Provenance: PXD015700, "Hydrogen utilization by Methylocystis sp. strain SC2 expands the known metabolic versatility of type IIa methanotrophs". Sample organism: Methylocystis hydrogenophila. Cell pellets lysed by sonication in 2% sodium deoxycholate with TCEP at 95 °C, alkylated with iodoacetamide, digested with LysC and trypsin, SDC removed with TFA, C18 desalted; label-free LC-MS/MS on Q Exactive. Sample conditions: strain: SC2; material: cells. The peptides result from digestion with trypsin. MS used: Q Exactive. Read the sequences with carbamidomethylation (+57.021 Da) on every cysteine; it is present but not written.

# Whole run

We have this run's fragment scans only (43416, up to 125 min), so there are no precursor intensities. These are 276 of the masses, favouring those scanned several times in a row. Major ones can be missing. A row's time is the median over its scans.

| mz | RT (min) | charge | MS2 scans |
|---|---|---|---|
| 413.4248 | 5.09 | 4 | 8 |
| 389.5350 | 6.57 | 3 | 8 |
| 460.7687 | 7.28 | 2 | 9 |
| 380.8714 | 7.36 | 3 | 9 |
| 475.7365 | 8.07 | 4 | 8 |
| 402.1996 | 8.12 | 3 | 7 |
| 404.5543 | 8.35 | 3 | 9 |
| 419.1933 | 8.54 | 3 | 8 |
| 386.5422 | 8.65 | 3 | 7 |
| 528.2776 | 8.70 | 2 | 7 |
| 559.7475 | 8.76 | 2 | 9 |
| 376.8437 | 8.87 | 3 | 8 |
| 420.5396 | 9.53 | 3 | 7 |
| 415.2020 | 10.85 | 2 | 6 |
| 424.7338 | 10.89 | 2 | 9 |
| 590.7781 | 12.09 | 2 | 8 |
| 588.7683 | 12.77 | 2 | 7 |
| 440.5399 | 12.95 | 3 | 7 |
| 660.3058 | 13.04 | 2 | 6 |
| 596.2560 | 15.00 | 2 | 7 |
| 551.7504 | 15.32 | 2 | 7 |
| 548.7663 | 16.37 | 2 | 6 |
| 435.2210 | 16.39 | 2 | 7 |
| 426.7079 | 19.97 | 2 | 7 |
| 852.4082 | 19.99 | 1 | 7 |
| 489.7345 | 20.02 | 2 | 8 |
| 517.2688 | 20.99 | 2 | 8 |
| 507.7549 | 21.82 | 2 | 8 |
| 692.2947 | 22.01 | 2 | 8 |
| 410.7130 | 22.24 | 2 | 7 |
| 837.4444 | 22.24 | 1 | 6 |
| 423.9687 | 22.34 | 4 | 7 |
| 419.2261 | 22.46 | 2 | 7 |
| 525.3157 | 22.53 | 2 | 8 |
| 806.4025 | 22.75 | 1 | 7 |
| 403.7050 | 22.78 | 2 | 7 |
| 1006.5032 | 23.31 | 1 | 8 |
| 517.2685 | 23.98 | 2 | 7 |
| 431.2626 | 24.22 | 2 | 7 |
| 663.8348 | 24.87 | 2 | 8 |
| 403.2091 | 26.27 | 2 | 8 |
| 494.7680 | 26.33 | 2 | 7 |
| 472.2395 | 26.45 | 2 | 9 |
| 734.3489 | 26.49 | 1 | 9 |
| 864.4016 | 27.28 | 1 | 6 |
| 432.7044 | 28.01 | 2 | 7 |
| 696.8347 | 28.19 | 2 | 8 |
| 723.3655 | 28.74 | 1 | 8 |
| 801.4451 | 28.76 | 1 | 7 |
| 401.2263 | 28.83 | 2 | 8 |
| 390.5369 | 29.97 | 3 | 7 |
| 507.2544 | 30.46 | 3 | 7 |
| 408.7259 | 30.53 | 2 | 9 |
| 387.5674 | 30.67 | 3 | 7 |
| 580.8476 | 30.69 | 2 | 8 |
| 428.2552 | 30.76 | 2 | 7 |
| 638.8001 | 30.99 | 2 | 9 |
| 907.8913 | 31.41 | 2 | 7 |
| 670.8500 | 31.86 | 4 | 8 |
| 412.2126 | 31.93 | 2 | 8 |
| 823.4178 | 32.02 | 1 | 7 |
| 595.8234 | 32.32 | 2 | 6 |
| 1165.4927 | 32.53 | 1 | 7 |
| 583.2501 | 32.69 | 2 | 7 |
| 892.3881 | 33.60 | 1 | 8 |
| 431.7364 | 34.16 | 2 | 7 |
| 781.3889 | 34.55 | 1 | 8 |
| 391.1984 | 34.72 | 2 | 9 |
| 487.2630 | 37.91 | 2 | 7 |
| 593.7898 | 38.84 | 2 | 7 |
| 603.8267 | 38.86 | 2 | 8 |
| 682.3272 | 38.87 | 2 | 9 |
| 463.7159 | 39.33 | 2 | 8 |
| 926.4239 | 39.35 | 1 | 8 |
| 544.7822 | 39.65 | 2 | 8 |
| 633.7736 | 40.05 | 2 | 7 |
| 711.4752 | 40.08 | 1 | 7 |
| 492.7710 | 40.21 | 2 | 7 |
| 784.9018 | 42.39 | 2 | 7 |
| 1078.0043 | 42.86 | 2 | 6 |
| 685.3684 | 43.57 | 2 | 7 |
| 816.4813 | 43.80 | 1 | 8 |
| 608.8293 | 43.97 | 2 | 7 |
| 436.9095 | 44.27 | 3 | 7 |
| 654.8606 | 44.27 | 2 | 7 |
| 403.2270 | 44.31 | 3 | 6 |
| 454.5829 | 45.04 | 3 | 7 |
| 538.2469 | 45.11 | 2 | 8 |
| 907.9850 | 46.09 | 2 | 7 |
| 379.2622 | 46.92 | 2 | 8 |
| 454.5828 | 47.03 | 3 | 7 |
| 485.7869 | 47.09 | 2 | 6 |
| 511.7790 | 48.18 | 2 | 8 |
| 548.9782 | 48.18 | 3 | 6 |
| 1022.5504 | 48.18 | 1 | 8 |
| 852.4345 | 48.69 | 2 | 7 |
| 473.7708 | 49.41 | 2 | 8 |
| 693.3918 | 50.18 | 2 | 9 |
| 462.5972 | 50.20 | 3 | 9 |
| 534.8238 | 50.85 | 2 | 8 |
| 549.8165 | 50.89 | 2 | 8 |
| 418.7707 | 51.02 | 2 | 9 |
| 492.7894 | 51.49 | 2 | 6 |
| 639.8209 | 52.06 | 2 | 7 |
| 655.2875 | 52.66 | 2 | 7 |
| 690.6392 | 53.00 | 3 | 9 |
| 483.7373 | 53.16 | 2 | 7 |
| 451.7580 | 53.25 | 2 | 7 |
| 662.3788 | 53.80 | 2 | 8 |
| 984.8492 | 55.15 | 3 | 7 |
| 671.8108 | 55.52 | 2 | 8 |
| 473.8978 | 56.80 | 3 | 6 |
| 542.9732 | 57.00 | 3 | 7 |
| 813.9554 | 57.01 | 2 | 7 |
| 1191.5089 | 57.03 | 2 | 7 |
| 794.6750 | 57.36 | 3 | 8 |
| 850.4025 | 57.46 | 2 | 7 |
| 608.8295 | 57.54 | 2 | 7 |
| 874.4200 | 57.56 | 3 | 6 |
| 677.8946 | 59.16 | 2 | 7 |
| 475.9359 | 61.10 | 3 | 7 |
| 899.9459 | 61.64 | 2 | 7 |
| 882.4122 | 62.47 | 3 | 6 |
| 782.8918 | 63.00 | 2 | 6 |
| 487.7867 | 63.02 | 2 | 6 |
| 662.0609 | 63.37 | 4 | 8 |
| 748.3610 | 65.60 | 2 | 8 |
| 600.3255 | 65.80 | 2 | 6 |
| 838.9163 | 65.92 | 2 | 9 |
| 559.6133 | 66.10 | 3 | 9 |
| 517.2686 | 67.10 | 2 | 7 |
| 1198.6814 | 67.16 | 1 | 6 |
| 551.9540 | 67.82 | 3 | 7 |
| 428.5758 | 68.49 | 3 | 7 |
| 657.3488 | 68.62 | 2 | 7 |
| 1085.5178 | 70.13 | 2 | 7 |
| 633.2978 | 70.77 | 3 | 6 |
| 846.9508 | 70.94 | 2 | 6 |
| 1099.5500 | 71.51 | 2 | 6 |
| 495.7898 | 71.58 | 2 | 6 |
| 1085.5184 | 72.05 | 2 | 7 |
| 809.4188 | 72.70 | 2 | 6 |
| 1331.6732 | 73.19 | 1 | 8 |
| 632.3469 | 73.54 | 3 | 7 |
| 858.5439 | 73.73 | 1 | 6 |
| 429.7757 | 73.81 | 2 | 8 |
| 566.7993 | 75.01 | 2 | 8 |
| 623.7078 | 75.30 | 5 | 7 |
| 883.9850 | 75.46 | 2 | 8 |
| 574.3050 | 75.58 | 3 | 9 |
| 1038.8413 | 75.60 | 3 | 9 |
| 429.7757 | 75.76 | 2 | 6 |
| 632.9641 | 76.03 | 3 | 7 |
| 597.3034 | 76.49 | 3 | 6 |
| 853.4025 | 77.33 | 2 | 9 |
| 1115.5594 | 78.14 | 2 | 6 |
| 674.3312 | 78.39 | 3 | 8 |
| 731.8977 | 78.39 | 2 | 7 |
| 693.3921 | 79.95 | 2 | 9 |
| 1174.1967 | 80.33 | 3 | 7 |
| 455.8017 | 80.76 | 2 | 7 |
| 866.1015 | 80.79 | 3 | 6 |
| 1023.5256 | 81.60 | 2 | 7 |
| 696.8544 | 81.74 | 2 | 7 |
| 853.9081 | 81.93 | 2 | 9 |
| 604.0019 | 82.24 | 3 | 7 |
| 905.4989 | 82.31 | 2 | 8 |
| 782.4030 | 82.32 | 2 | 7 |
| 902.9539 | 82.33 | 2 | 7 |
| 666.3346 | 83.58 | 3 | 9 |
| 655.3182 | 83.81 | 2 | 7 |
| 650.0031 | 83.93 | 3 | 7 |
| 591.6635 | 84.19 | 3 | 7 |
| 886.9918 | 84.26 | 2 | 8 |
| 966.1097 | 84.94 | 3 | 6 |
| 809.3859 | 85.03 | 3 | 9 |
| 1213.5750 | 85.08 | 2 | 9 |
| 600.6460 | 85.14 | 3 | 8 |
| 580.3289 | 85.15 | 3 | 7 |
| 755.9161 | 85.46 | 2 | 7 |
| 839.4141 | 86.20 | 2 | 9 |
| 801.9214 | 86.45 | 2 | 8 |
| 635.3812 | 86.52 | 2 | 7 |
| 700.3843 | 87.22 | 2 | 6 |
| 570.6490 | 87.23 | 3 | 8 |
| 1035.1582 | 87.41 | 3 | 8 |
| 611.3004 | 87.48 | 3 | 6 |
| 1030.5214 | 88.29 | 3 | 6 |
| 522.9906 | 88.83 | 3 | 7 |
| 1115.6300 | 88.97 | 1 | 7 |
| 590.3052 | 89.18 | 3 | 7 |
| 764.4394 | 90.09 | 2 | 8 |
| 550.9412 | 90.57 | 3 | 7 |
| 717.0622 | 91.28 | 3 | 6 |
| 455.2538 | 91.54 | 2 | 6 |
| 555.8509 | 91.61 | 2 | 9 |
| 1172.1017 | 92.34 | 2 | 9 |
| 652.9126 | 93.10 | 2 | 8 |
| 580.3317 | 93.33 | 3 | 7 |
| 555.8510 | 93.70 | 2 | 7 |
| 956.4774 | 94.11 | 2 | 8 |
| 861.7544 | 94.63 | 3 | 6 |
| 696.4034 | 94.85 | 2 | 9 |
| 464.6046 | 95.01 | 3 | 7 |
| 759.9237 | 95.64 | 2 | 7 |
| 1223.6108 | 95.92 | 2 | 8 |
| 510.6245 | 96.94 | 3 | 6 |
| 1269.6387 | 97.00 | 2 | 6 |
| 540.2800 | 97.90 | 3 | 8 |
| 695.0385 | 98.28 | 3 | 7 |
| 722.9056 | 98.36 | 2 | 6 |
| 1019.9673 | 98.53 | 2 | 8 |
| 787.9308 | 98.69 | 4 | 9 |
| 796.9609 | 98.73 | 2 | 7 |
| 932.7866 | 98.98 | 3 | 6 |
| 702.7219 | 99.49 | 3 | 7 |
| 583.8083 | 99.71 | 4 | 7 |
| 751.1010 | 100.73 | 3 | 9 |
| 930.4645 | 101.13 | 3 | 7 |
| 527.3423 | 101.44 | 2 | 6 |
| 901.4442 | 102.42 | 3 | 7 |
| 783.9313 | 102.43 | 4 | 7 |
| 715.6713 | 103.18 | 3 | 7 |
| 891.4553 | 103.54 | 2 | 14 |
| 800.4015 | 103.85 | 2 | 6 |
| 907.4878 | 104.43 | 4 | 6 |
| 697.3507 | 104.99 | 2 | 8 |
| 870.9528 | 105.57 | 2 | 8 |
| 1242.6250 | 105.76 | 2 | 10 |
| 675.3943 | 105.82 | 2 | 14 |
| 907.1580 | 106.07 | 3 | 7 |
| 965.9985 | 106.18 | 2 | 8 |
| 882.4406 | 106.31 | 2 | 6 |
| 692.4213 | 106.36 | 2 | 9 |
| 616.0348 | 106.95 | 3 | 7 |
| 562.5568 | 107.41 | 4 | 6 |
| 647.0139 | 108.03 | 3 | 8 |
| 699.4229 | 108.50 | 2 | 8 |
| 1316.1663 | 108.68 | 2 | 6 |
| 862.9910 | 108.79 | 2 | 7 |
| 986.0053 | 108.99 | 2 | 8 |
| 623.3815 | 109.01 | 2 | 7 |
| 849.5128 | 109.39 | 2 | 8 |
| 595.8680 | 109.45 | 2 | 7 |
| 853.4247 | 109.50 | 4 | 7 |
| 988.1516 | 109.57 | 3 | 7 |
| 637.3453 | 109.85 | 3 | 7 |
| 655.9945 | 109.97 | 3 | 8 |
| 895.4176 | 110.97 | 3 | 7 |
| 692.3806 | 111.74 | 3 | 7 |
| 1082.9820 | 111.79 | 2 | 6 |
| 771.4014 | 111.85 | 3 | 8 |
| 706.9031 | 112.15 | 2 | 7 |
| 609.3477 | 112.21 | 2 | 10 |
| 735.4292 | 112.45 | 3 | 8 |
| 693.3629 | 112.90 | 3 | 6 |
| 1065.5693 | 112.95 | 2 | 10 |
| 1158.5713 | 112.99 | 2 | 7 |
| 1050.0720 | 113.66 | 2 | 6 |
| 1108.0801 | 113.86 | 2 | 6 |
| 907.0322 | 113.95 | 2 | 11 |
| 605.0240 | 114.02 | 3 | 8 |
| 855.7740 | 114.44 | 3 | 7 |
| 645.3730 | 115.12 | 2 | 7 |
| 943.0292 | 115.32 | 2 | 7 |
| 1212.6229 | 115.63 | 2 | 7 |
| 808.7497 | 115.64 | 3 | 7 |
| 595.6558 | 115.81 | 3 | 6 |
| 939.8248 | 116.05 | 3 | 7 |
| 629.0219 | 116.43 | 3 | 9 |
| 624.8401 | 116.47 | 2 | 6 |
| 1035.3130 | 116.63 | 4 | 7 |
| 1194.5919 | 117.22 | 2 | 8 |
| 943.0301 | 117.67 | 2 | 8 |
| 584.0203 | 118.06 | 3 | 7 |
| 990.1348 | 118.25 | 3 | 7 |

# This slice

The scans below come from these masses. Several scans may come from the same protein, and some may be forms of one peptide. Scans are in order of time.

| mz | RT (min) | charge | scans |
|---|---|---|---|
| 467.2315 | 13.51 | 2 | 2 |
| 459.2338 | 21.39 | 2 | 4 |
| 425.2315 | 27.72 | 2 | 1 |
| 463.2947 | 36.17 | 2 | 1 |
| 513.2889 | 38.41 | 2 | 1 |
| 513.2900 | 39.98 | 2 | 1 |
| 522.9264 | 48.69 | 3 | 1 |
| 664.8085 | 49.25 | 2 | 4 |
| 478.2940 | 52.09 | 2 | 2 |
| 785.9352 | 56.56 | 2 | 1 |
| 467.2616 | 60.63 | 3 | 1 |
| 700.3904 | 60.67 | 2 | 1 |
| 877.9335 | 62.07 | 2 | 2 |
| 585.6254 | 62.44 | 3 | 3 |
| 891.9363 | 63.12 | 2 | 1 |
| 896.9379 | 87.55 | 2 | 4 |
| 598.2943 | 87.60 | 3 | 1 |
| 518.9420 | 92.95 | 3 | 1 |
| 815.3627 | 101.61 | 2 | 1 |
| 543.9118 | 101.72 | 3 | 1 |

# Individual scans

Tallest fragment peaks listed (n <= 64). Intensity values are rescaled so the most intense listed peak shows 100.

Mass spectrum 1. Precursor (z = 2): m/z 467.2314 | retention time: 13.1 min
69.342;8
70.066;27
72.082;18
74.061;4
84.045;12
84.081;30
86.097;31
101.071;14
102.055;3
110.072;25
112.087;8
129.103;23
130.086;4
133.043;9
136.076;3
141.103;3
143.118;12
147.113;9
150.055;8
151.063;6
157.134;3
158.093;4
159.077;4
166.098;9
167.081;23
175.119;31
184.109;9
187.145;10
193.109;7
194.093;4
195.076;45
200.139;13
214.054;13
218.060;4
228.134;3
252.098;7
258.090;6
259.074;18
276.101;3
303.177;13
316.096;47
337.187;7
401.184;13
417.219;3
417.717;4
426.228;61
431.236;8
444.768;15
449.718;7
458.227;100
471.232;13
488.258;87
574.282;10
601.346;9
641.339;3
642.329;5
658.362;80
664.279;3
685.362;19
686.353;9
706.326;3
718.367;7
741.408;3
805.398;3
What each peak is: 458.227 -> prec-H2O 2+ | 488.258 -> y4 | 658.362 -> y6 | 316.096 -> b3-NH3 | 86.097 -> L/I immonium | 175.119 -> y1 | 259.074 -> b2-NH3 | 101.071 -> a1 | 303.177 -> y2 | 471.232 -> y4-NH3 | 84.045 -> Q-NH3 immonium | 601.346 -> y5 | 431.236 -> y3 | 112.087 -> R-NH3 immonium | 258.090 -> b2-H2O | 158.093 -> y1-NH3 | 641.339 -> y6-NH3 | 228.134 -> int. GLG | 276.101 -> b2 | 805.398 -> y7
Candidates:
* QM(+15.99)GLGQQR (confident, 99%)

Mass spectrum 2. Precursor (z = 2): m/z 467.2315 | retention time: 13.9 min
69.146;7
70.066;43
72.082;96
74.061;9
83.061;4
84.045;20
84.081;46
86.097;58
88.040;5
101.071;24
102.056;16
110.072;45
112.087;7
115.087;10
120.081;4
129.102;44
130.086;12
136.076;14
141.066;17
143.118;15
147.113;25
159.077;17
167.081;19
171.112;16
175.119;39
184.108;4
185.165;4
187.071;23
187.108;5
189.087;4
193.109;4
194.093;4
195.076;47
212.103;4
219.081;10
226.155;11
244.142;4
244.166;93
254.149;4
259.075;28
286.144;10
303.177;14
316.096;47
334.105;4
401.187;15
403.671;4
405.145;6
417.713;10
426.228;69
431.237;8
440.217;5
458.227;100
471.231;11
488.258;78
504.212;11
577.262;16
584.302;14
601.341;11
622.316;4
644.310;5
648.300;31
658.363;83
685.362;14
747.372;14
The same precursor as scan 1. The peaks in common include that scan's y1, y2, y3, y4, y5 and y6.
What each peak is: 458.227 -> prec-H2O 2+ | 658.363 -> y6 | 488.258 -> y4 | 86.097 -> L/I immonium | 316.096 -> b3-NH3 | 175.119 -> y1 | 259.075 -> b2-NH3 | 101.071 -> a1 | 84.045 -> Q-NH3 immonium | 303.177 -> y2 | 471.231 -> y4-NH3 | 601.341 -> y5 | 431.237 -> y3 | 112.087 -> R-NH3 immonium | 212.103 -> b2-CH4SO
Candidates:
* QM(+15.99)GLGQQR (confident, 99%)

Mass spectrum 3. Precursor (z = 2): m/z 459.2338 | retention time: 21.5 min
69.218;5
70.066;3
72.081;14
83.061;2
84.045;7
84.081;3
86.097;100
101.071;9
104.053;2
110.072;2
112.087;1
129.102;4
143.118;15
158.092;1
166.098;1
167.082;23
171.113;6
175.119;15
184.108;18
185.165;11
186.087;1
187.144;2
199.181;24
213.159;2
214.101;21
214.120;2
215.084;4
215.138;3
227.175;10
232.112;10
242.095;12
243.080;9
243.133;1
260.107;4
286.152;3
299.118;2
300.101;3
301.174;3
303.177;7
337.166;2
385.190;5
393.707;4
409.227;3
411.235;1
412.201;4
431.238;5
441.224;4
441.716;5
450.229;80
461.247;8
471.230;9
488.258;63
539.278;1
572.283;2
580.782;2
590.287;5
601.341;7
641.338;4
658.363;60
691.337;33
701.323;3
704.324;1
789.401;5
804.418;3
Compared with scan 1, the neutral mass is about 16.00 Da lighter. The peaks in common include that scan's y1, y2, y3, y4, y5 and y6. Shifted by that mass: scan 1's b2 to 260.107, y7 to 789.401.
What each peak is: 86.097 -> L/I immonium | 450.229 -> prec-H2O 2+ | 488.258 -> y4 | 658.363 -> y6 | 143.118 -> int. GL-CO | 175.119 -> y1 | 242.095 -> b2-H2O | 232.112 -> a2 | 471.230 -> y4-NH3 | 243.080 -> b2-NH3 | 101.071 -> a1 | 601.341 -> y5 | 84.045 -> Q-NH3 immonium | 303.177 -> y2 | 171.113 -> int. GL | 431.238 -> y3 | 789.401 -> y7 | 412.201 -> b4-H2O | 260.107 -> b2 | 641.338 -> y6-NH3 | 300.101 -> b3-NH3 | 301.174 -> y5 2+ | 286.152 -> y2-NH3 | 299.118 -> b3-H2O | 104.053 -> M immonium | 158.092 -> y1-NH3 | 112.087 -> R-NH3 immonium | 186.087 -> int. GQ
Candidates:
* QMGLGQQR (confident, 99%)
Probable second peptide in the scan: LLTETQGR [z=2] - 227.175 -> b2 | 461.247 -> y4 | 590.287 -> y5 | 691.337 -> y6 | 804.418 -> y7

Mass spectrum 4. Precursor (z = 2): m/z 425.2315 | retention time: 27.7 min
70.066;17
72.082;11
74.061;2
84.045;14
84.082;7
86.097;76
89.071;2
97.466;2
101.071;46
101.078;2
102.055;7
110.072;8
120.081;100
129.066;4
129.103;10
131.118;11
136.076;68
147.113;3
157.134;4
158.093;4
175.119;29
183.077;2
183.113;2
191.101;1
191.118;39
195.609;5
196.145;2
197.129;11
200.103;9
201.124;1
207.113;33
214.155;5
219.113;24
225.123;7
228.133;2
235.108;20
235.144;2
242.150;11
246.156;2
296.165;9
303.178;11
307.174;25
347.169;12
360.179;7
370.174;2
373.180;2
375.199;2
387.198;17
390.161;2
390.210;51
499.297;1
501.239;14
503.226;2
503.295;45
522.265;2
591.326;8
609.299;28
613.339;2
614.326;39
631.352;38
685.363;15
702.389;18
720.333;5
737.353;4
What each peak is: 120.081 -> F immonium | 86.097 -> L/I immonium | 390.210 -> y4 | 101.071 -> Q immonium | 503.295 -> y5 | 191.118 -> a2 | 614.326 -> y6-NH3 | 631.352 -> y6 | 175.119 -> y1 | 307.174 -> y6-H2O 2+ | 219.113 -> b2 | 702.389 -> y7 | 685.363 -> y7-NH3 | 84.045 -> Q-NH3 immonium | 347.169 -> b3 | 303.178 -> y3 | 242.150 -> int. QI | 200.103 -> int. AQ | 195.609 -> y4 2+ | 214.155 -> int. QI-CO | 129.066 -> int. GA | 158.093 -> y1-NH3 | 613.339 -> y6-H2O | 246.156 -> y2 | 373.180 -> y4-NH3 | 183.113 -> int. IS-H2O | 201.124 -> int. IS
Candidates:
* FAQISGAR (likely, 75%)
* FAQLSGAR (unlikely, 20%)

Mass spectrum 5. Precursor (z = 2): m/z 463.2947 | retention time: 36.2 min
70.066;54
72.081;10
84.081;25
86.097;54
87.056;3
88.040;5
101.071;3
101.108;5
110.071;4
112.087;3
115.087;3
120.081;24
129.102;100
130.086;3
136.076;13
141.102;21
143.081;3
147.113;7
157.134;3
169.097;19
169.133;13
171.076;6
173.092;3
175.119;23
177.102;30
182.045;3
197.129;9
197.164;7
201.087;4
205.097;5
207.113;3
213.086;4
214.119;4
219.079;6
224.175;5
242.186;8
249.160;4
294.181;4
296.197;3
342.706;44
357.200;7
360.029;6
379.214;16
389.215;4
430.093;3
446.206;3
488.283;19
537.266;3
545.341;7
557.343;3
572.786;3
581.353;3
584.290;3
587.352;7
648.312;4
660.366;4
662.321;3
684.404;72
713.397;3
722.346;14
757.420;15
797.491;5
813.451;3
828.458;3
What each peak is: 684.404 -> y6 | 86.097 -> L/I immonium | 70.066 -> P immonium | 342.706 -> y6 2+ | 84.081 -> K-NH3 immonium | 175.119 -> y1 | 488.283 -> y4 | 169.133 -> int. PV-CO | 72.081 -> V immonium | 197.129 -> int. PV | 242.186 -> b2 | 587.352 -> y5 | 88.040 -> D immonium | 797.491 -> y7 | 101.108 -> a1 | 224.175 -> b2-H2O | 294.181 -> y5 2+ | 389.215 -> y3 | 296.197 -> int. PVV | 112.087 -> R-NH3 immonium
Candidates:
* KLPVVVDR (confident, 99%)

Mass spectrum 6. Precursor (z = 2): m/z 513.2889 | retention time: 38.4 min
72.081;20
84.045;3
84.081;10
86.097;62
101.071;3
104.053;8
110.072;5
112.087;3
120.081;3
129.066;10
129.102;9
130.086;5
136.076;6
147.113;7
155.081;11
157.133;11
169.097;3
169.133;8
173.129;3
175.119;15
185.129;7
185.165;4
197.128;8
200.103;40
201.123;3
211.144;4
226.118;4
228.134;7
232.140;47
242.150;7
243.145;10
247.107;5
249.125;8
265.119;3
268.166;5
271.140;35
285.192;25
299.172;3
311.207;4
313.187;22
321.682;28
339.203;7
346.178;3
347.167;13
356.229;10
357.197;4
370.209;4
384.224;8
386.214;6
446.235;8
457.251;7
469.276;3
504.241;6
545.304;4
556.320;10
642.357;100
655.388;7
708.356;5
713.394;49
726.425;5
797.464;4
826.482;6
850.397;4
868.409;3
What each peak is: 642.357 -> y6 | 86.097 -> L/I immonium | 713.394 -> y7 | 232.140 -> y2 | 200.103 -> b3 | 321.682 -> y6 2+ | 285.192 -> a4 | 313.187 -> b4 | 72.081 -> V immonium | 175.119 -> y1 | 347.167 -> y3 | 157.133 -> int. AI-CO | 356.229 -> a5 | 129.066 -> b2 | 446.235 -> y4 | 169.133 -> int. PV-CO | 197.128 -> int. PV | 384.224 -> b5 | 185.129 -> int. AI | 242.150 -> int. GAI | 826.482 -> y8 | 268.166 -> int. APV | 357.197 -> y7 2+ | 545.304 -> y5 | 169.097 -> int. AP | 112.087 -> R-NH3 immonium | 101.071 -> a2
Candidates:
* AGAIAPVVDGR (confident, 99%)

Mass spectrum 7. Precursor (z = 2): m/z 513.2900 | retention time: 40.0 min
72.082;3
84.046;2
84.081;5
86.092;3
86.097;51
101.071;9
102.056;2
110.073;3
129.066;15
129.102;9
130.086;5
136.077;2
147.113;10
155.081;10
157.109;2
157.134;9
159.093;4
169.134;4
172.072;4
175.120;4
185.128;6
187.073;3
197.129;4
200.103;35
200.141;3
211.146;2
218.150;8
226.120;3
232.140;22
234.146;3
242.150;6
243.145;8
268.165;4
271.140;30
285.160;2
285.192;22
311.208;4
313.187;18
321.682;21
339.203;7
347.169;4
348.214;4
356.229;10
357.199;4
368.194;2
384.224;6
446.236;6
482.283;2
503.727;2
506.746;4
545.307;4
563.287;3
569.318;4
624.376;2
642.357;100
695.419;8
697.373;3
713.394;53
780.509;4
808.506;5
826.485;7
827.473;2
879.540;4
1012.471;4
Same precursor as scan 6, but 2 min later. The peaks in common include that scan's y3, y4, y5, y6, y6 2+, y7, y7 2+ and y8.
What each peak is: 642.357 -> y6 | 713.394 -> y7 | 86.097 -> L/I immonium | 200.103 -> b3 | 232.140 -> y2 | 285.192 -> a4 | 321.682 -> y6 2+ | 313.187 -> b4 | 129.066 -> b2 | 356.229 -> a5 | 157.134 -> int. AI-CO | 101.071 -> a2 | 826.485 -> y8 | 446.236 -> y4 | 242.150 -> int. GAI | 185.128 -> int. AI | 384.224 -> b5 | 175.120 -> y1 | 169.134 -> int. PV-CO | 197.129 -> int. PV | 357.199 -> y7 2+ | 545.307 -> y5 | 268.165 -> int. APV | 347.169 -> y3 | 72.082 -> V immonium | 157.109 -> y1-H2O
Candidates:
* AGAIAPVVDGR (confident, 99%)

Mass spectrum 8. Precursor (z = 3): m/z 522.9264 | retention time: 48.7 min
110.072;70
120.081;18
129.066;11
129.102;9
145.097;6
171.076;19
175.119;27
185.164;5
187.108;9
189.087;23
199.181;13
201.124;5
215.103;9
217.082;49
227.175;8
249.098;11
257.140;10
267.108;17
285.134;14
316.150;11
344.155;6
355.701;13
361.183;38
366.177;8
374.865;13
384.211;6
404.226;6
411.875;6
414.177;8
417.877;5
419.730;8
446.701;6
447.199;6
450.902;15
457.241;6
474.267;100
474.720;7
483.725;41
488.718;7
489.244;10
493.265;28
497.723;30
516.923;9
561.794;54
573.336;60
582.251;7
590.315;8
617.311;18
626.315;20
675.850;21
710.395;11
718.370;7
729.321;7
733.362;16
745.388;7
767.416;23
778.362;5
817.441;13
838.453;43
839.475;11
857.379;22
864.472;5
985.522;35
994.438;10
What each peak is: 474.267 -> y4 | 110.072 -> H immonium | 573.336 -> y5 | 561.794 -> y10 2+ | 217.082 -> b2 | 838.453 -> y8 | 361.183 -> y3 | 985.522 -> y9 | 497.723 -> b9 2+ | 493.265 -> y9 2+ | 175.119 -> y1 | 767.416 -> y7 | 189.087 -> a2 | 857.379 -> b8 | 675.850 -> y12 2+ | 626.315 -> y11 2+ | 617.311 -> y11-H2O 2+ | 120.081 -> F immonium | 267.108 -> int. EH | 733.362 -> y13 2+ | 450.902 -> y12 3+ | 285.134 -> int. HF | 355.701 -> y6 2+ | 249.098 -> int. EH-H2O | 316.150 -> b3 | 710.395 -> y6 | 129.066 -> int. AG | 257.140 -> int. HF-CO | 489.244 -> y13 3+ | 994.438 -> b9 | 187.108 -> int. DV-CO | 516.923 -> prec-H2O 3+ | 215.103 -> int. DV | 366.177 -> int. VEH | 414.177 -> int. EHF | 419.730 -> y8 2+ | 582.251 -> b5 | 729.321 -> b6 | 488.718 -> b9-H2O 2+ | 344.155 -> y3-NH3 | 384.211 -> y7 2+ | 457.241 -> y4-NH3 | 417.877 -> y11 3+
Candidates:
* TDVEHFAGHVIGER (confident, 99%)

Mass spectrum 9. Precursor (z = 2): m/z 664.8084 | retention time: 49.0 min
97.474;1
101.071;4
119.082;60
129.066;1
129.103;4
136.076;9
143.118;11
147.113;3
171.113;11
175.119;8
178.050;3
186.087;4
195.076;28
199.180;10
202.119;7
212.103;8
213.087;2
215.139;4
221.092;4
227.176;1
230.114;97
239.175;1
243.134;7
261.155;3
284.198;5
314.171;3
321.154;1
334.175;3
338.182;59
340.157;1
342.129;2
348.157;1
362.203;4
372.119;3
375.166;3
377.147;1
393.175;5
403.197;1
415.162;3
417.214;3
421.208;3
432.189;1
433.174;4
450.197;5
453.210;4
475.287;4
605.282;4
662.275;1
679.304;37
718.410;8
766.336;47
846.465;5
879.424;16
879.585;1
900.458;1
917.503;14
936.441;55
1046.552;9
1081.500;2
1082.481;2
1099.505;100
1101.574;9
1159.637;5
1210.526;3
What each peak is: 1099.505 -> y9 | 230.114 -> b2 | 338.182 -> y2 | 936.441 -> y8 | 766.336 -> y6 | 679.304 -> y5 | 879.424 -> y7 | 136.076 -> Y immonium | 212.103 -> b2-H2O | 175.119 -> y1 | 202.119 -> a2 | 393.175 -> b3 | 450.197 -> b4 | 453.210 -> y3 | 433.174 -> b4-NH3 | 221.092 -> int. YG | 101.071 -> Q immonium | 605.282 -> y10-H2O 2+ | 334.175 -> int. YGL | 1210.526 -> y10-NH3 | 421.208 -> int. YGLS | 375.166 -> b3-H2O | 213.087 -> b2-NH3 | 1081.500 -> y9-H2O | 1082.481 -> y9-NH3 | 342.129 -> int. PED | 662.275 -> y5-NH3 | 432.189 -> b4-H2O | 340.157 -> y5 2+ | 321.154 -> y2-NH3
Candidates:
* TQYGLSPEDYR (confident, 99%)
Probable second peptide in the scan: AVLEAQGSVLTNK [z=2] - 147.113 -> y1 | 171.113 -> b2 | 261.155 -> y2 | 284.198 -> b3 | 362.203 -> y3 | 475.287 -> y4 | 718.410 -> y7 | 846.465 -> y8 | 917.503 -> y9 | 1046.552 -> y10 | 1159.637 -> y11

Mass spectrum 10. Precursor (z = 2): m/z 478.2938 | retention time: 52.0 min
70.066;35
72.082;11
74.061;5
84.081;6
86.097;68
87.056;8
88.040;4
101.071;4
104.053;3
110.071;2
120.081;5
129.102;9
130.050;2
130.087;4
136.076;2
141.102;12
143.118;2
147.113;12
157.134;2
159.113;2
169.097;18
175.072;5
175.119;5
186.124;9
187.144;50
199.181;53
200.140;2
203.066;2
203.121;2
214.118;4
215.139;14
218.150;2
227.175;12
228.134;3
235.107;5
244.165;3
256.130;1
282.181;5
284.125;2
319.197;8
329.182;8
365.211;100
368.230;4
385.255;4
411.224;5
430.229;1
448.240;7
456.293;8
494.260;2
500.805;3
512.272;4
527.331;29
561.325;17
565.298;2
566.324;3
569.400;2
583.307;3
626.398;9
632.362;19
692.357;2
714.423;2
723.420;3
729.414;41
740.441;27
What each peak is: 365.211 -> y7 2+ | 86.097 -> L/I immonium | 199.181 -> a2 | 729.414 -> y7 | 70.066 -> P immonium | 632.362 -> y6 | 169.097 -> int. PA | 561.325 -> y5 | 147.113 -> y1 | 227.175 -> b2 | 141.102 -> int. PA-CO | 129.102 -> y1-H2O | 319.197 -> y3 | 448.240 -> y4 | 84.081 -> K-NH3 immonium | 411.224 -> int. PAIE | 74.061 -> T immonium | 282.181 -> int. LPA | 130.087 -> y1-NH3 | 512.272 -> int. PAIET | 583.307 -> int. PAIETA | 218.150 -> y2 | 200.140 -> y2-H2O | 430.229 -> y4-H2O
Candidates:
* LLPAIETAK (confident, 99%)
Probable second peptide in the scan: TLNVAAPLR [z=2] - 175.119 -> y1 | 215.139 -> b2 | 329.182 -> b3 | 385.255 -> y3 | 456.293 -> y4 | 527.331 -> y5 | 626.398 -> y6 | 740.441 -> y7

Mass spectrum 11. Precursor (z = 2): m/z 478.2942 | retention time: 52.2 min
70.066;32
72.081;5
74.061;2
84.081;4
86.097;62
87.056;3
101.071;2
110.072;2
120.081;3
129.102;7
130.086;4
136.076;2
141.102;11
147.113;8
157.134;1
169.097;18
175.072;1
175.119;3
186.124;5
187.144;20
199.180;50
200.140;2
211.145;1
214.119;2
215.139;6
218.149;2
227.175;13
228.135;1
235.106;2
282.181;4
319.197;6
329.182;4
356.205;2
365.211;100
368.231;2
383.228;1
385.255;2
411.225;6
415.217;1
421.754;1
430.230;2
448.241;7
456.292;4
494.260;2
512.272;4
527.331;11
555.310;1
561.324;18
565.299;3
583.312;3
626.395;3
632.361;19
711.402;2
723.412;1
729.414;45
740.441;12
Same precursor as scan 10 and at about the same time. Shared peaks include that scan's y1, y2, y3, y4, y5, y6, y7 and y7 2+.
What each peak is: 365.211 -> y7 2+ | 86.097 -> L/I immonium | 199.180 -> a2 | 729.414 -> y7 | 70.066 -> P immonium | 632.361 -> y6 | 169.097 -> int. PA | 561.324 -> y5 | 227.175 -> b2 | 141.102 -> int. PA-CO | 147.113 -> y1 | 448.241 -> y4 | 129.102 -> y1-H2O | 319.197 -> y3 | 411.225 -> int. PAIE | 282.181 -> int. LPA | 84.081 -> K-NH3 immonium | 512.272 -> int. PAIET | 130.086 -> y1-NH3 | 583.312 -> int. PAIETA | 74.061 -> T immonium | 218.149 -> y2 | 200.140 -> y2-H2O | 430.230 -> y4-H2O | 356.205 -> y7-H2O 2+ | 711.402 -> y7-H2O | 421.754 -> y8 2+ | 415.217 -> int. AIET | 211.145 -> int. LP
Candidates:
* LLPAIETAK (confident, 99%)
Probable second peptide in the scan: TLNVAAPLR [z=2] - 175.119 -> y1 | 215.139 -> b2 | 329.182 -> b3 | 385.255 -> y3 | 456.292 -> y4 | 527.331 -> y5 | 626.395 -> y6 | 740.441 -> y7

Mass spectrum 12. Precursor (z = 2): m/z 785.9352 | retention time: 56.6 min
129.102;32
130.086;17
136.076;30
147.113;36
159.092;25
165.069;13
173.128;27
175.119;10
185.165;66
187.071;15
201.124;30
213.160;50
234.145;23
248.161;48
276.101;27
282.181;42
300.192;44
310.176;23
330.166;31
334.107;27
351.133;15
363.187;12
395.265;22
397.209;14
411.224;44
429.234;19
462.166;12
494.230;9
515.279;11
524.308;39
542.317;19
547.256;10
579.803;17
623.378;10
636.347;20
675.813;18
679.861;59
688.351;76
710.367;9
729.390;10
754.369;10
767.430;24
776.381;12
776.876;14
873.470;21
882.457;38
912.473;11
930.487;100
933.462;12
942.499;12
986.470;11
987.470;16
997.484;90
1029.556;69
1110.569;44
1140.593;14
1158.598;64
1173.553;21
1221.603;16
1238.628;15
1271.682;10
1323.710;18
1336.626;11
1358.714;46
What each peak is: 930.487 -> y9 | 688.351 -> y6 | 1029.556 -> y10 | 185.165 -> a2 | 1158.598 -> y11 | 679.861 -> y13 2+ | 213.160 -> b2 | 248.161 -> y2 | 1358.714 -> y13 | 300.192 -> b3 | 282.181 -> b3-H2O | 524.308 -> b5-H2O | 147.113 -> y1 | 129.102 -> y1-H2O | 330.166 -> int. SIE | 201.124 -> int. SI | 173.128 -> int. SI-CO | 395.265 -> b4-H2O | 873.470 -> y8 | 636.347 -> y12 2+ | 429.234 -> int. VSIE | 542.317 -> b5 | 1323.710 -> b13 | 579.803 -> y11 2+ | 130.086 -> y1-NH3 | 1140.593 -> y11-H2O | 363.187 -> y3 | 912.473 -> y9-H2O | 515.279 -> y10 2+ | 623.378 -> b6-H2O | 1271.682 -> y12 | 729.390 -> y14 2+
Candidates:
* LVSIEVGGKPLDDTK (confident, 99%)

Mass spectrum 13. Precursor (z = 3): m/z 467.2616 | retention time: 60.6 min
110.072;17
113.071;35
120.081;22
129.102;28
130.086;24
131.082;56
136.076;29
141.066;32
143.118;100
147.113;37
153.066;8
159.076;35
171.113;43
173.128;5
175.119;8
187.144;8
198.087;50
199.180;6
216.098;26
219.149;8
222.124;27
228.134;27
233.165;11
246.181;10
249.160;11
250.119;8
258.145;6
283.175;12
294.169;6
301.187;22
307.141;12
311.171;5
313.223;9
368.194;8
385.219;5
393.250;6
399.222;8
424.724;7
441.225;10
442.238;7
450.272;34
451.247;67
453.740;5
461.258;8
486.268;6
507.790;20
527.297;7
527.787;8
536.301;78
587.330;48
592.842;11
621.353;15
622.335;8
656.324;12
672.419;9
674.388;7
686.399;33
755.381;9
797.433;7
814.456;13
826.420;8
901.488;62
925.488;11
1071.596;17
What each peak is: 143.118 -> int. GL-CO | 536.301 -> y10 2+ | 451.247 -> y8 2+ | 901.488 -> y8 | 131.082 -> a2 | 198.087 -> b3-H2O | 587.330 -> y5 | 171.113 -> int. GL | 147.113 -> y1 | 159.076 -> b2 | 450.272 -> y4 | 686.399 -> y6 | 141.066 -> b2-H2O | 129.102 -> y1-H2O | 228.134 -> int. QV | 216.098 -> b3 | 130.086 -> y1-NH3 | 120.081 -> F immonium | 507.790 -> y9 2+ | 1071.596 -> y10 | 110.072 -> H immonium | 621.353 -> y12 2+ | 814.456 -> y7 | 592.842 -> y11 2+ | 246.181 -> y2 | 441.225 -> int. VHGF | 461.258 -> prec-H2O 3+ | 368.194 -> b5-H2O | 399.222 -> y7-NH3 2+ | 527.787 -> y10-NH3 2+ | 797.433 -> y7-NH3 | 527.297 -> y10-H2O 2+ | 442.238 -> y8-H2O 2+ | 258.145 -> int. GLS | 294.169 -> y5 2+ | 393.250 -> y3 | 311.171 -> b4-H2O
Candidates:
* GTGLGLSQVHGFVK (confident, 99%)

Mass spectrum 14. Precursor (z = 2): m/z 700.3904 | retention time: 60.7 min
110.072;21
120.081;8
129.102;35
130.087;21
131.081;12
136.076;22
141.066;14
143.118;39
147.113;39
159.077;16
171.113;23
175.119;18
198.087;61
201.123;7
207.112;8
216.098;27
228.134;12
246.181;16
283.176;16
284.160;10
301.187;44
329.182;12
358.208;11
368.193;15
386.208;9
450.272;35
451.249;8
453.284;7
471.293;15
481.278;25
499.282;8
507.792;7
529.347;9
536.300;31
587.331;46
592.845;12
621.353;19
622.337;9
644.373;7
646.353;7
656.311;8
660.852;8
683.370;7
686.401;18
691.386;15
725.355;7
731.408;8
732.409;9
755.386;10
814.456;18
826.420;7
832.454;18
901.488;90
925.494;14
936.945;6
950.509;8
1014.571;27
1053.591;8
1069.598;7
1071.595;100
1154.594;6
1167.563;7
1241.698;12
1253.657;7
Same neutral mass as scan 13, at another charge and at about the same time. Shared peaks include that scan's y7, y8, y8 2+, y9 2+, y10, y10 2+, y11 2+ and y12 2+.
What each peak is: 1071.595 -> y10 | 901.488 -> y8 | 198.087 -> b3-H2O | 587.331 -> y5 | 301.187 -> a4 | 143.118 -> int. GL-CO | 147.113 -> y1 | 450.272 -> y4 | 129.102 -> y1-H2O | 536.300 -> y10 2+ | 216.098 -> b3 | 1014.571 -> y9 | 481.278 -> b6-H2O | 171.113 -> int. GL | 110.072 -> H immonium | 130.087 -> y1-NH3 | 621.353 -> y12 2+ | 814.456 -> y7 | 686.401 -> y6 | 246.181 -> y2 | 159.077 -> b2 | 691.386 -> prec-H2O 2+ | 368.193 -> b5-H2O | 471.293 -> a6 | 141.066 -> b2-H2O | 228.134 -> int. QV | 131.081 -> a2 | 1241.698 -> y12 | 329.182 -> b4 | 592.845 -> y11 2+ | 358.208 -> a5 | 386.208 -> b5 | 1053.591 -> y10-H2O | 120.081 -> F immonium | 950.509 -> b10 | 451.249 -> y8 2+ | 499.282 -> b6 | 507.792 -> y9 2+ | 201.123 -> int. LS | 1253.657 -> b13 | 1154.594 -> b12
Candidates:
* GTGLGLSQVHGFVK (confident, 99%)

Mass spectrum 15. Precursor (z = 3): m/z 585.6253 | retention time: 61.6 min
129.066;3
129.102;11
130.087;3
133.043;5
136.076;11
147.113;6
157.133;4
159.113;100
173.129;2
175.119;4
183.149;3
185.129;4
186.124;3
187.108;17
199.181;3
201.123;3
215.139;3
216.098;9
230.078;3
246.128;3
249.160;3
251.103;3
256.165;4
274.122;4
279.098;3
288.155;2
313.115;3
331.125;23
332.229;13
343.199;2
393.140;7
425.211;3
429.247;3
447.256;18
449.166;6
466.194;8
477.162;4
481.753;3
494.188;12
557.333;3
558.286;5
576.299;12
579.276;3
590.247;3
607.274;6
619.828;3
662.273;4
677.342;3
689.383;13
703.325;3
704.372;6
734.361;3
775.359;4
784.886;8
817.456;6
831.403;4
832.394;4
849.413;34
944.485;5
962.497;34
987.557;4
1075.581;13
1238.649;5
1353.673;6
What each peak is: 159.113 -> a2 | 962.497 -> y8 | 849.413 -> y7 | 331.125 -> int. TND | 447.256 -> y4 | 187.108 -> b2 | 332.229 -> y3 | 1075.581 -> y9 | 689.383 -> y6 | 576.299 -> y5 | 494.188 -> int. TNDY | 136.076 -> Y immonium | 129.102 -> y1-H2O | 216.098 -> int. TN | 784.886 -> y13 2+ | 393.140 -> int. NDY | 147.113 -> y1 | 1353.673 -> y11 | 944.485 -> y8-H2O | 1238.649 -> y10 | 133.043 -> C(cam) immonium | 558.286 -> y5-H2O | 831.403 -> y7-H2O | 775.359 -> b7-H2O | 662.273 -> b6-H2O | 274.122 -> int. IC | 832.394 -> y7-NH3 | 246.128 -> int. IC-CO | 201.123 -> int. VT | 186.124 -> int. GK | 279.098 -> int. DY | 425.211 -> y7 2+ | 230.078 -> int. ND | 251.103 -> int. DY-CO | 677.342 -> y11 2+ | 130.087 -> y1-NH3 | 619.828 -> y10 2+ | 734.361 -> y12 2+ | 481.753 -> y8 2+ | 313.115 -> int. TND-H2O | 429.247 -> y4-H2O | 288.155 -> b3 | 173.129 -> int. VT-CO
Candidates:
* SVTNDYIICLEDGKK (confident, 99%)

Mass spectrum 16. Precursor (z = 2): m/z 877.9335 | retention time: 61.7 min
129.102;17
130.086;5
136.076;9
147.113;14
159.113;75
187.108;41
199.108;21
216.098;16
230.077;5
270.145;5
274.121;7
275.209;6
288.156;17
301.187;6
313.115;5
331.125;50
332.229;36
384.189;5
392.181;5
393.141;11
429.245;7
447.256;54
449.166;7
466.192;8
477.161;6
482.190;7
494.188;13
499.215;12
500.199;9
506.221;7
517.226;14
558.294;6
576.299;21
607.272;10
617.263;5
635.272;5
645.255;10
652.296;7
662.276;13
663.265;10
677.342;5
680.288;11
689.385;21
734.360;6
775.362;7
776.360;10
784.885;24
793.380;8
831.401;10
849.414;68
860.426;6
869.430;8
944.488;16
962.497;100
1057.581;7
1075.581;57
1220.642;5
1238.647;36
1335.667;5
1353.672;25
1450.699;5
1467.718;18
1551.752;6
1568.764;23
Same neutral mass as scan 15, at another charge and at about the same time. Recurring here: scan 15's y7, y8, y9, y10, y11, y11 2+, y12 2+ and y13 2+.
What each peak is: 962.497 -> y8 | 159.113 -> a2 | 849.414 -> y7 | 1075.581 -> y9 | 447.256 -> y4 | 331.125 -> int. TND | 187.108 -> b2 | 332.229 -> y3 | 1238.647 -> y10 | 1353.672 -> y11 | 784.885 -> y13 2+ | 1568.764 -> y13 | 689.385 -> y6 | 576.299 -> y5 | 1467.718 -> y12 | 129.102 -> y1-H2O | 288.156 -> b3 | 216.098 -> int. TN | 944.488 -> y8-H2O | 517.226 -> b5 | 147.113 -> y1 | 662.276 -> b6-H2O | 494.188 -> int. TNDY | 499.215 -> b5-H2O | 393.141 -> int. NDY | 680.288 -> b6 | 663.265 -> b6-NH3 | 831.401 -> y7-H2O | 136.076 -> Y immonium | 500.199 -> b5-NH3 | 869.430 -> prec-NH3 2+ | 793.380 -> b7 | 429.245 -> y4-H2O | 274.121 -> int. IC | 1057.581 -> y9-H2O | 775.362 -> b7-H2O | 506.221 -> int. NDYI | 652.296 -> a6 | 275.209 -> y2 | 734.360 -> y12 2+ | 558.294 -> y5-H2O | 1335.667 -> y11-H2O | 270.145 -> b3-H2O | 392.181 -> int. DYI | 1450.699 -> y12-NH3 | 130.086 -> y1-NH3 | 313.115 -> int. TND-H2O | 1220.642 -> y10-H2O | 230.077 -> int. ND | 677.342 -> y11 2+ | 384.189 -> b4-H2O
Candidates:
* SVTNDYIICLEDGKK (confident, 99%)

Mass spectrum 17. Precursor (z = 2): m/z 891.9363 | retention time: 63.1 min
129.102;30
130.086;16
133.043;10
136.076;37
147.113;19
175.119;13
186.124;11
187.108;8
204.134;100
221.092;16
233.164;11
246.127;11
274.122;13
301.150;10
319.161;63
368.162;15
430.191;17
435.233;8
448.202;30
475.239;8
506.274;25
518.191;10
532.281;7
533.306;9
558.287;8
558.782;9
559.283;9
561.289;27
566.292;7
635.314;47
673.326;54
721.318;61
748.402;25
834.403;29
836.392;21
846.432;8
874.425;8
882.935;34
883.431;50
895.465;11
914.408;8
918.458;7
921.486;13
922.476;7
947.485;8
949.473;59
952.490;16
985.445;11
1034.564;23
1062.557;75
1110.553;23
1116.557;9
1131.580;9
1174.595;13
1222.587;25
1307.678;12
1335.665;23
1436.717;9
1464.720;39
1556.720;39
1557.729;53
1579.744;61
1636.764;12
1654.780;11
What each peak is: 204.134 -> y2 | 1062.557 -> b9 | 319.161 -> y3 | 721.318 -> y6 | 1579.744 -> b13 | 949.473 -> b8 | 673.326 -> b6 | 883.431 -> prec-NH3 2+ | 1464.720 -> b12 | 136.076 -> Y immonium | 882.935 -> prec-H2O 2+ | 129.102 -> y1-H2O | 448.202 -> y4 | 834.403 -> y7 | 561.289 -> y5 | 1222.587 -> b10 | 1034.564 -> a9 | 1335.665 -> b11 | 1110.553 -> y9 | 836.392 -> b7 | 147.113 -> y1 | 430.191 -> y4-H2O | 130.086 -> y1-NH3 | 274.122 -> int. IC | 1307.678 -> a11 | 1636.764 -> b14 | 186.124 -> y2-H2O | 246.127 -> int. IC-CO | 301.150 -> y3-H2O | 133.043 -> C(cam) immonium | 518.191 -> int. CLED | 1436.717 -> a12 | 187.108 -> y2-NH3 | 947.485 -> y8 | 475.239 -> b8 2+
Candidates:
* RSVTNDYIICLEDGK (confident, 99%)

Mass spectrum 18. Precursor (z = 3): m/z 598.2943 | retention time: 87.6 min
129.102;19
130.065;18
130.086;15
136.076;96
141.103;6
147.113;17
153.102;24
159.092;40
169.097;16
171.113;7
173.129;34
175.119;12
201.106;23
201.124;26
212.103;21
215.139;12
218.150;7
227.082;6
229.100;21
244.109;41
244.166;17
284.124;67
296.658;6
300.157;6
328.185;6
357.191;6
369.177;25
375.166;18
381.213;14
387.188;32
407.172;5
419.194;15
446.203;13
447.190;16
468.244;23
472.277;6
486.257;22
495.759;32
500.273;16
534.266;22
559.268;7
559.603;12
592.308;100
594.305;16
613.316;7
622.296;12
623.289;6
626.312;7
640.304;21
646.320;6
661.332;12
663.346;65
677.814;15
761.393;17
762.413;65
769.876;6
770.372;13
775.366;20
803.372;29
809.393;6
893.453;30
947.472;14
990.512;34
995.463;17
What each peak is: 592.308 -> y5 | 136.076 -> Y immonium | 284.124 -> int. PAD | 663.346 -> y6 | 762.413 -> y7 | 244.109 -> b2 | 159.092 -> W immonium | 990.512 -> y9 | 495.759 -> y9 2+ | 893.453 -> y8 | 803.372 -> b7 | 201.124 -> y2-NH3 | 201.106 -> int. PM-CO | 640.304 -> b6 | 229.100 -> int. PM | 212.103 -> int. PN | 129.102 -> y1-H2O | 375.166 -> int. PNY | 147.113 -> y1 | 169.097 -> int. PA | 447.190 -> int. PADY | 130.086 -> y1-NH3 | 381.213 -> y3 | 446.203 -> int. APNY | 622.296 -> b6-H2O | 218.150 -> y2 | 171.113 -> int. GL | 296.658 -> y5 2+ | 646.320 -> y6-NH3 | 141.103 -> int. PA-CO | 357.191 -> b3
Candidates:
* WGLPADYPMVAPNYAK (confident, 99%)

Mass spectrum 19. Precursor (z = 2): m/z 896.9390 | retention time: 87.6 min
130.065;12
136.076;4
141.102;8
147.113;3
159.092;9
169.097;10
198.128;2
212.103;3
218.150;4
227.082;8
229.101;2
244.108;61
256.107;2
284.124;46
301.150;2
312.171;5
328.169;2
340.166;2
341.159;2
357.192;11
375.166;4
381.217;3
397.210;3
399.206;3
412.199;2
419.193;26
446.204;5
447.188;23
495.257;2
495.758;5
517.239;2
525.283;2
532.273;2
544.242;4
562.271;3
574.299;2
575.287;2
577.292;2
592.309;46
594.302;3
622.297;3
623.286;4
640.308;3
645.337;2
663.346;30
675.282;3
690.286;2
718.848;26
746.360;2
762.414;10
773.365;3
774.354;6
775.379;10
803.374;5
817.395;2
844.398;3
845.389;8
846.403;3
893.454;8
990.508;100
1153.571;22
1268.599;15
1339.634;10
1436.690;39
The same neutral mass as scan 18, in a different charge state and at about the same time. The peaks in common include scan 18's y2, y3, y5, y6, y7, y8, y9 and y9 2+.
What each peak is: 990.508 -> y9 | 244.108 -> b2 | 592.309 -> y5 | 284.124 -> int. PAD | 1436.690 -> y13 | 663.346 -> y6 | 718.848 -> y13 2+ | 447.188 -> int. PADY | 1153.571 -> y10 | 1268.599 -> y11 | 357.192 -> b3 | 1339.634 -> y12 | 775.379 -> a7 | 762.414 -> y7 | 169.097 -> int. PA | 159.092 -> W immonium | 893.454 -> y8 | 141.102 -> int. PA-CO | 446.204 -> int. APNY | 803.374 -> b7 | 495.758 -> y9 2+ | 375.166 -> int. PNY | 218.150 -> y2 | 136.076 -> Y immonium | 544.242 -> int. PADYP | 147.113 -> y1 | 399.206 -> int. PMVA | 212.103 -> int. PN | 622.297 -> b6-H2O | 640.308 -> b6 | 675.282 -> int. PADYPM | 381.217 -> y3 | 397.210 -> int. LPAD | 575.287 -> y5-NH3 | 577.292 -> y10 2+ | 495.257 -> y4 | 229.101 -> int. PM | 328.169 -> int. PMV | 525.283 -> b5
Candidates:
* WGLPADYPMVAPNYAK (confident, 99%)

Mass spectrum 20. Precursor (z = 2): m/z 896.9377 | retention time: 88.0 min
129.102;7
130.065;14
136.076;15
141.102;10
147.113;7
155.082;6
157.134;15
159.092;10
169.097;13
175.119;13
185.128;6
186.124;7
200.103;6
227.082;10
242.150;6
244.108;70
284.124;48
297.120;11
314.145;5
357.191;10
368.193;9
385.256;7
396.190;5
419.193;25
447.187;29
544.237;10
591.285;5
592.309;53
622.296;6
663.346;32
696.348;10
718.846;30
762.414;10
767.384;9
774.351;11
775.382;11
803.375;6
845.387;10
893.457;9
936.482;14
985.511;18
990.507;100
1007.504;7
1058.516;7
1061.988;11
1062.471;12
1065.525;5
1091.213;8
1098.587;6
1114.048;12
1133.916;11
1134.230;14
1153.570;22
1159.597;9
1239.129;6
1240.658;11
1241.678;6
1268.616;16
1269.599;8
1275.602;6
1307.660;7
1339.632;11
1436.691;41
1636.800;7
Same neutral mass as scan 18, in a different charge state and at about the same time. Recurring here: that scan's b3, b7, y1, y5, y6, y7, y8 and y9.
What each peak is: 990.507 -> y9 | 244.108 -> b2 | 592.309 -> y5 | 284.124 -> int. PAD | 1436.691 -> y13 | 663.346 -> y6 | 718.846 -> y13 2+ | 447.187 -> int. PADY | 1153.570 -> y10 | 136.076 -> Y immonium | 169.097 -> int. PA | 775.382 -> y14 2+ | 1339.632 -> y12 | 159.092 -> W immonium | 141.102 -> int. PA-CO | 544.237 -> int. PADYP | 357.191 -> b3 | 762.414 -> y7 | 893.457 -> y8 | 147.113 -> y1 | 129.102 -> y1-H2O | 622.296 -> b6-H2O | 803.375 -> b7
Candidates:
* WGLPADYPMVAPNYAK (confident, 99%)

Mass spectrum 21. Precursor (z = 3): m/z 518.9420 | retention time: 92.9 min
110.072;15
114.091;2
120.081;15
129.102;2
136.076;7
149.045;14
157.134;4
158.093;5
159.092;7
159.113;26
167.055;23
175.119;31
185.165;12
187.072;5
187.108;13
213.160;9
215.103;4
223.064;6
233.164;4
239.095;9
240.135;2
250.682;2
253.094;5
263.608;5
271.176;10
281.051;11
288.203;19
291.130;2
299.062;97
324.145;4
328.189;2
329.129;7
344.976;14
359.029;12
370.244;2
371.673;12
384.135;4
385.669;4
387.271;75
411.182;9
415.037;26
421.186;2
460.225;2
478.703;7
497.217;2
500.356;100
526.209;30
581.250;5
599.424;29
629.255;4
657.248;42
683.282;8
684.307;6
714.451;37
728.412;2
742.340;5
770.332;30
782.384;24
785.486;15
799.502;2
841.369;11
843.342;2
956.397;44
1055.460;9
What each peak is: 500.356 -> y4 | 387.271 -> y3 | 956.397 -> b8 | 657.248 -> b5 | 714.451 -> y6 | 175.119 -> y1 | 526.209 -> b4 | 770.332 -> b6 | 599.424 -> y5 | 288.203 -> y2 | 785.486 -> y7 | 110.072 -> H immonium | 187.108 -> int. DV-CO | 185.165 -> int. VI-CO | 841.369 -> b7 | 271.176 -> y2-NH3 | 411.182 -> b3 | 1055.460 -> b9 | 213.160 -> int. VI | 478.703 -> b8 2+ | 329.129 -> b5 2+ | 253.094 -> int. HD | 158.093 -> y1-NH3 | 187.072 -> int. AD | 263.608 -> b4 2+ | 742.340 -> a6 | 629.255 -> a5 | 385.669 -> b6 2+ | 384.135 -> int. HDM | 215.103 -> int. DV | 250.682 -> y4 2+ | 370.244 -> y3-NH3 | 328.189 -> int. DVI | 497.217 -> int. LHDM | 421.186 -> b7 2+
Candidates:
* CLHDMLADVIVLR (confident, 99%)

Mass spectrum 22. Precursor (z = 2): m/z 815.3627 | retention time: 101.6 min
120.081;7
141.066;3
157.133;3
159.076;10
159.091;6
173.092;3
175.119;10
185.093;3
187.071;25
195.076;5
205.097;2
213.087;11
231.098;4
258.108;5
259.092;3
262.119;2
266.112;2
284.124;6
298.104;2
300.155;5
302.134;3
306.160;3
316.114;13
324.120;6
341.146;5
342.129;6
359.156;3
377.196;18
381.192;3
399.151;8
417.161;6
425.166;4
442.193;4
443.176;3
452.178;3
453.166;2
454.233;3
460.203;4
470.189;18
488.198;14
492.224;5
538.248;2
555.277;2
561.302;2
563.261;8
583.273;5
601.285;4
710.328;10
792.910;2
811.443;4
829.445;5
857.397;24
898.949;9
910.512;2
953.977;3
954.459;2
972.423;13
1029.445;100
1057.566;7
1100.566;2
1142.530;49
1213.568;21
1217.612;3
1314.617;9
What each peak is: 1029.445 -> y9 | 1142.530 -> y10 | 187.071 -> b2 | 857.397 -> y7 | 1213.568 -> y11 | 470.189 -> b5-H2O | 377.196 -> y3 | 488.198 -> b5 | 972.423 -> y8 | 316.114 -> b3 | 213.087 -> int. ET-H2O | 710.328 -> y6 | 159.076 -> a2 | 175.119 -> y1 | 1314.617 -> y12 | 563.261 -> y5 | 399.151 -> b4-H2O | 120.081 -> F immonium | 417.161 -> b4 | 284.124 -> int. ETA-H2O | 258.108 -> int. ADA | 583.273 -> b6-H2O | 492.224 -> y4 | 460.203 -> a5 | 231.098 -> int. ET | 601.285 -> b6 | 259.092 -> int. EE | 302.134 -> int. ETA | 173.092 -> int. TA | 306.160 -> y2 | 298.104 -> b3-H2O
Candidates:
* GEETAIGDFFADAMR (confident, 99%)
Probable second peptide in the scan: GFGFIQPDAGGQDVFVHISAVER [z=3] - 205.097 -> b2 | 262.119 -> b3 | 561.302 -> y5 | 811.443 -> y7 | 910.512 -> y8

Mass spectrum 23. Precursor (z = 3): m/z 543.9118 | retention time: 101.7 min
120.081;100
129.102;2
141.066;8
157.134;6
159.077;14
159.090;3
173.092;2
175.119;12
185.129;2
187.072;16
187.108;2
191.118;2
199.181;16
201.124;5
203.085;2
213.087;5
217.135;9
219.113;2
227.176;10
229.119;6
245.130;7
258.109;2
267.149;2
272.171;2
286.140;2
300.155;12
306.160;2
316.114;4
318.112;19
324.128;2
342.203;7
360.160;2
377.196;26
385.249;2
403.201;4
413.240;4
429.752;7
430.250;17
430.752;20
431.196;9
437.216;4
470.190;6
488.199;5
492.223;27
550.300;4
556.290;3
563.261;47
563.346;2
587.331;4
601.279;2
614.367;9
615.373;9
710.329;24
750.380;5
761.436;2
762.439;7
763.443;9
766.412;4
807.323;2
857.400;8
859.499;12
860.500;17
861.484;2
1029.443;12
The same neutral mass as scan 22, at another charge and at about the same time. Shared peaks include that scan's y1, y2, y3, y4, y5, y6, y7 and y9.
What each peak is: 120.081 -> F immonium | 563.261 -> y5 | 492.223 -> y4 | 377.196 -> y3 | 710.329 -> y6 | 318.112 -> int. DAM | 187.072 -> b2 | 159.077 -> a2 | 175.119 -> y1 | 1029.443 -> y9 | 857.400 -> y7 | 157.134 -> int. AI-CO | 470.190 -> b5-H2O | 488.199 -> b5 | 316.114 -> b3 | 306.160 -> y2 | 258.109 -> int. ADA | 191.118 -> int. FA-CO | 185.129 -> int. AI | 219.113 -> int. FA | 173.092 -> int. TA | 601.279 -> b6 | 286.140 -> int. IGD | 203.085 -> int. AM
Candidates:
* GEETAIGDFFADAMR (confident, 99%)

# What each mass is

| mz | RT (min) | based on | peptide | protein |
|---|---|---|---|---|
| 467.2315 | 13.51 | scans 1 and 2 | QM(+15.99)GLGQQR | MucR family transcriptional regulator (A0ABX6EJI9) |
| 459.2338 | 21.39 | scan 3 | QMGLGQQR | MucR family transcriptional regulator (A0ABX6EJI9) |
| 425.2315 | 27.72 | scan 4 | FAQISGAR (I or L uncertain) | Bifunctional metallophosphatase/5'-nucleotidase (A0ABX6EHT4) |
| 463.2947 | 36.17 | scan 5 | KLPVVVDR | histidine kinase (A0A3G8M5J0) |
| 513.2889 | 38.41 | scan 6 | AGAIAPVVDGR | Bifunctional metallophosphatase/5'-nucleotidase (A0ABX6EHT4) |
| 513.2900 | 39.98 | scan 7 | AGAIAPVVDGR | Bifunctional metallophosphatase/5'-nucleotidase (A0ABX6EHT4) |
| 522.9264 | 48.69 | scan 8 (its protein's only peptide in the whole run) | TDVEHFAGHVIGER | nikR (rests on one peptide) |
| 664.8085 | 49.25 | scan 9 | TQYGLSPEDYR | MucR family transcriptional regulator (A0ABX6EJI9) |
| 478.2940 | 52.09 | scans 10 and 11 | LLPAIETAK | Bifunctional metallophosphatase/5'-nucleotidase (A0ABX6EHT4) |
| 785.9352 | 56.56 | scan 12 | LVSIEVGGKPLDDTK | Bifunctional metallophosphatase/5'-nucleotidase (A0ABX6EHT4) |
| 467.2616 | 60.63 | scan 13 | GTGLGLSQVHGFVK | histidine kinase (A0A3G8M5J0) |
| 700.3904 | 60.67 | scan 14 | GTGLGLSQVHGFVK | histidine kinase (A0A3G8M5J0) |
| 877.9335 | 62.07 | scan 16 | SVTNDYIICLEDGKK | MucR family transcriptional regulator (A0ABX6EJI9) |
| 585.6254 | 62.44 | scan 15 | SVTNDYIICLEDGKK | MucR family transcriptional regulator (A0ABX6EJI9) |
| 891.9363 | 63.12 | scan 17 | RSVTNDYIICLEDGK | MucR family transcriptional regulator (A0ABX6EJI9) |
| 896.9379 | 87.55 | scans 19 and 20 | WGLPADYPMVAPNYAK | MucR family transcriptional regulator (A0ABX6EJI9) |
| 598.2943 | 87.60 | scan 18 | WGLPADYPMVAPNYAK | MucR family transcriptional regulator (A0ABX6EJI9) |
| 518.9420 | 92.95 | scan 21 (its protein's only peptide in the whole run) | CLHDMLADVIVLR | RDD family protein (A0ABX6EJW2) (rests on one peptide) |
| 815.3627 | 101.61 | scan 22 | GEETAIGDFFADAMR | Bifunctional metallophosphatase/5'-nucleotidase (A0ABX6EHT4) |
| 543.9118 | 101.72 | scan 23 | GEETAIGDFFADAMR | Bifunctional metallophosphatase/5'-nucleotidase (A0ABX6EHT4) |

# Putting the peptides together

- Scans 1, 2, 3, 9, 15, 16, 17, 18, 19 and 20: 5 peptides of MucR family transcriptional regulator (F7D13_09130, A0ABX6EJI9, Methylocystis rosea). These scans cover residues 62-77, 87-97, 100-115 and 123-130 of its 135 residues.
- Scans 4, 6, 7, 10, 11, 12, 22 and 23: 5 peptides of Bifunctional metallophosphatase/5'-nucleotidase (F7D13_02635, A0ABX6EHT4, Methylocystis rosea). These scans cover residues 181-189, 324-338, 408-415, 428-442 and 488-498 of its 502 residues.
- Scans 5, 13 and 14: 2 peptides of histidine kinase (EHO51_06575, A0A3G8M5J0, Methylocystis rosea). These scans cover residues 88-95 and 441-454 of its 624 residues.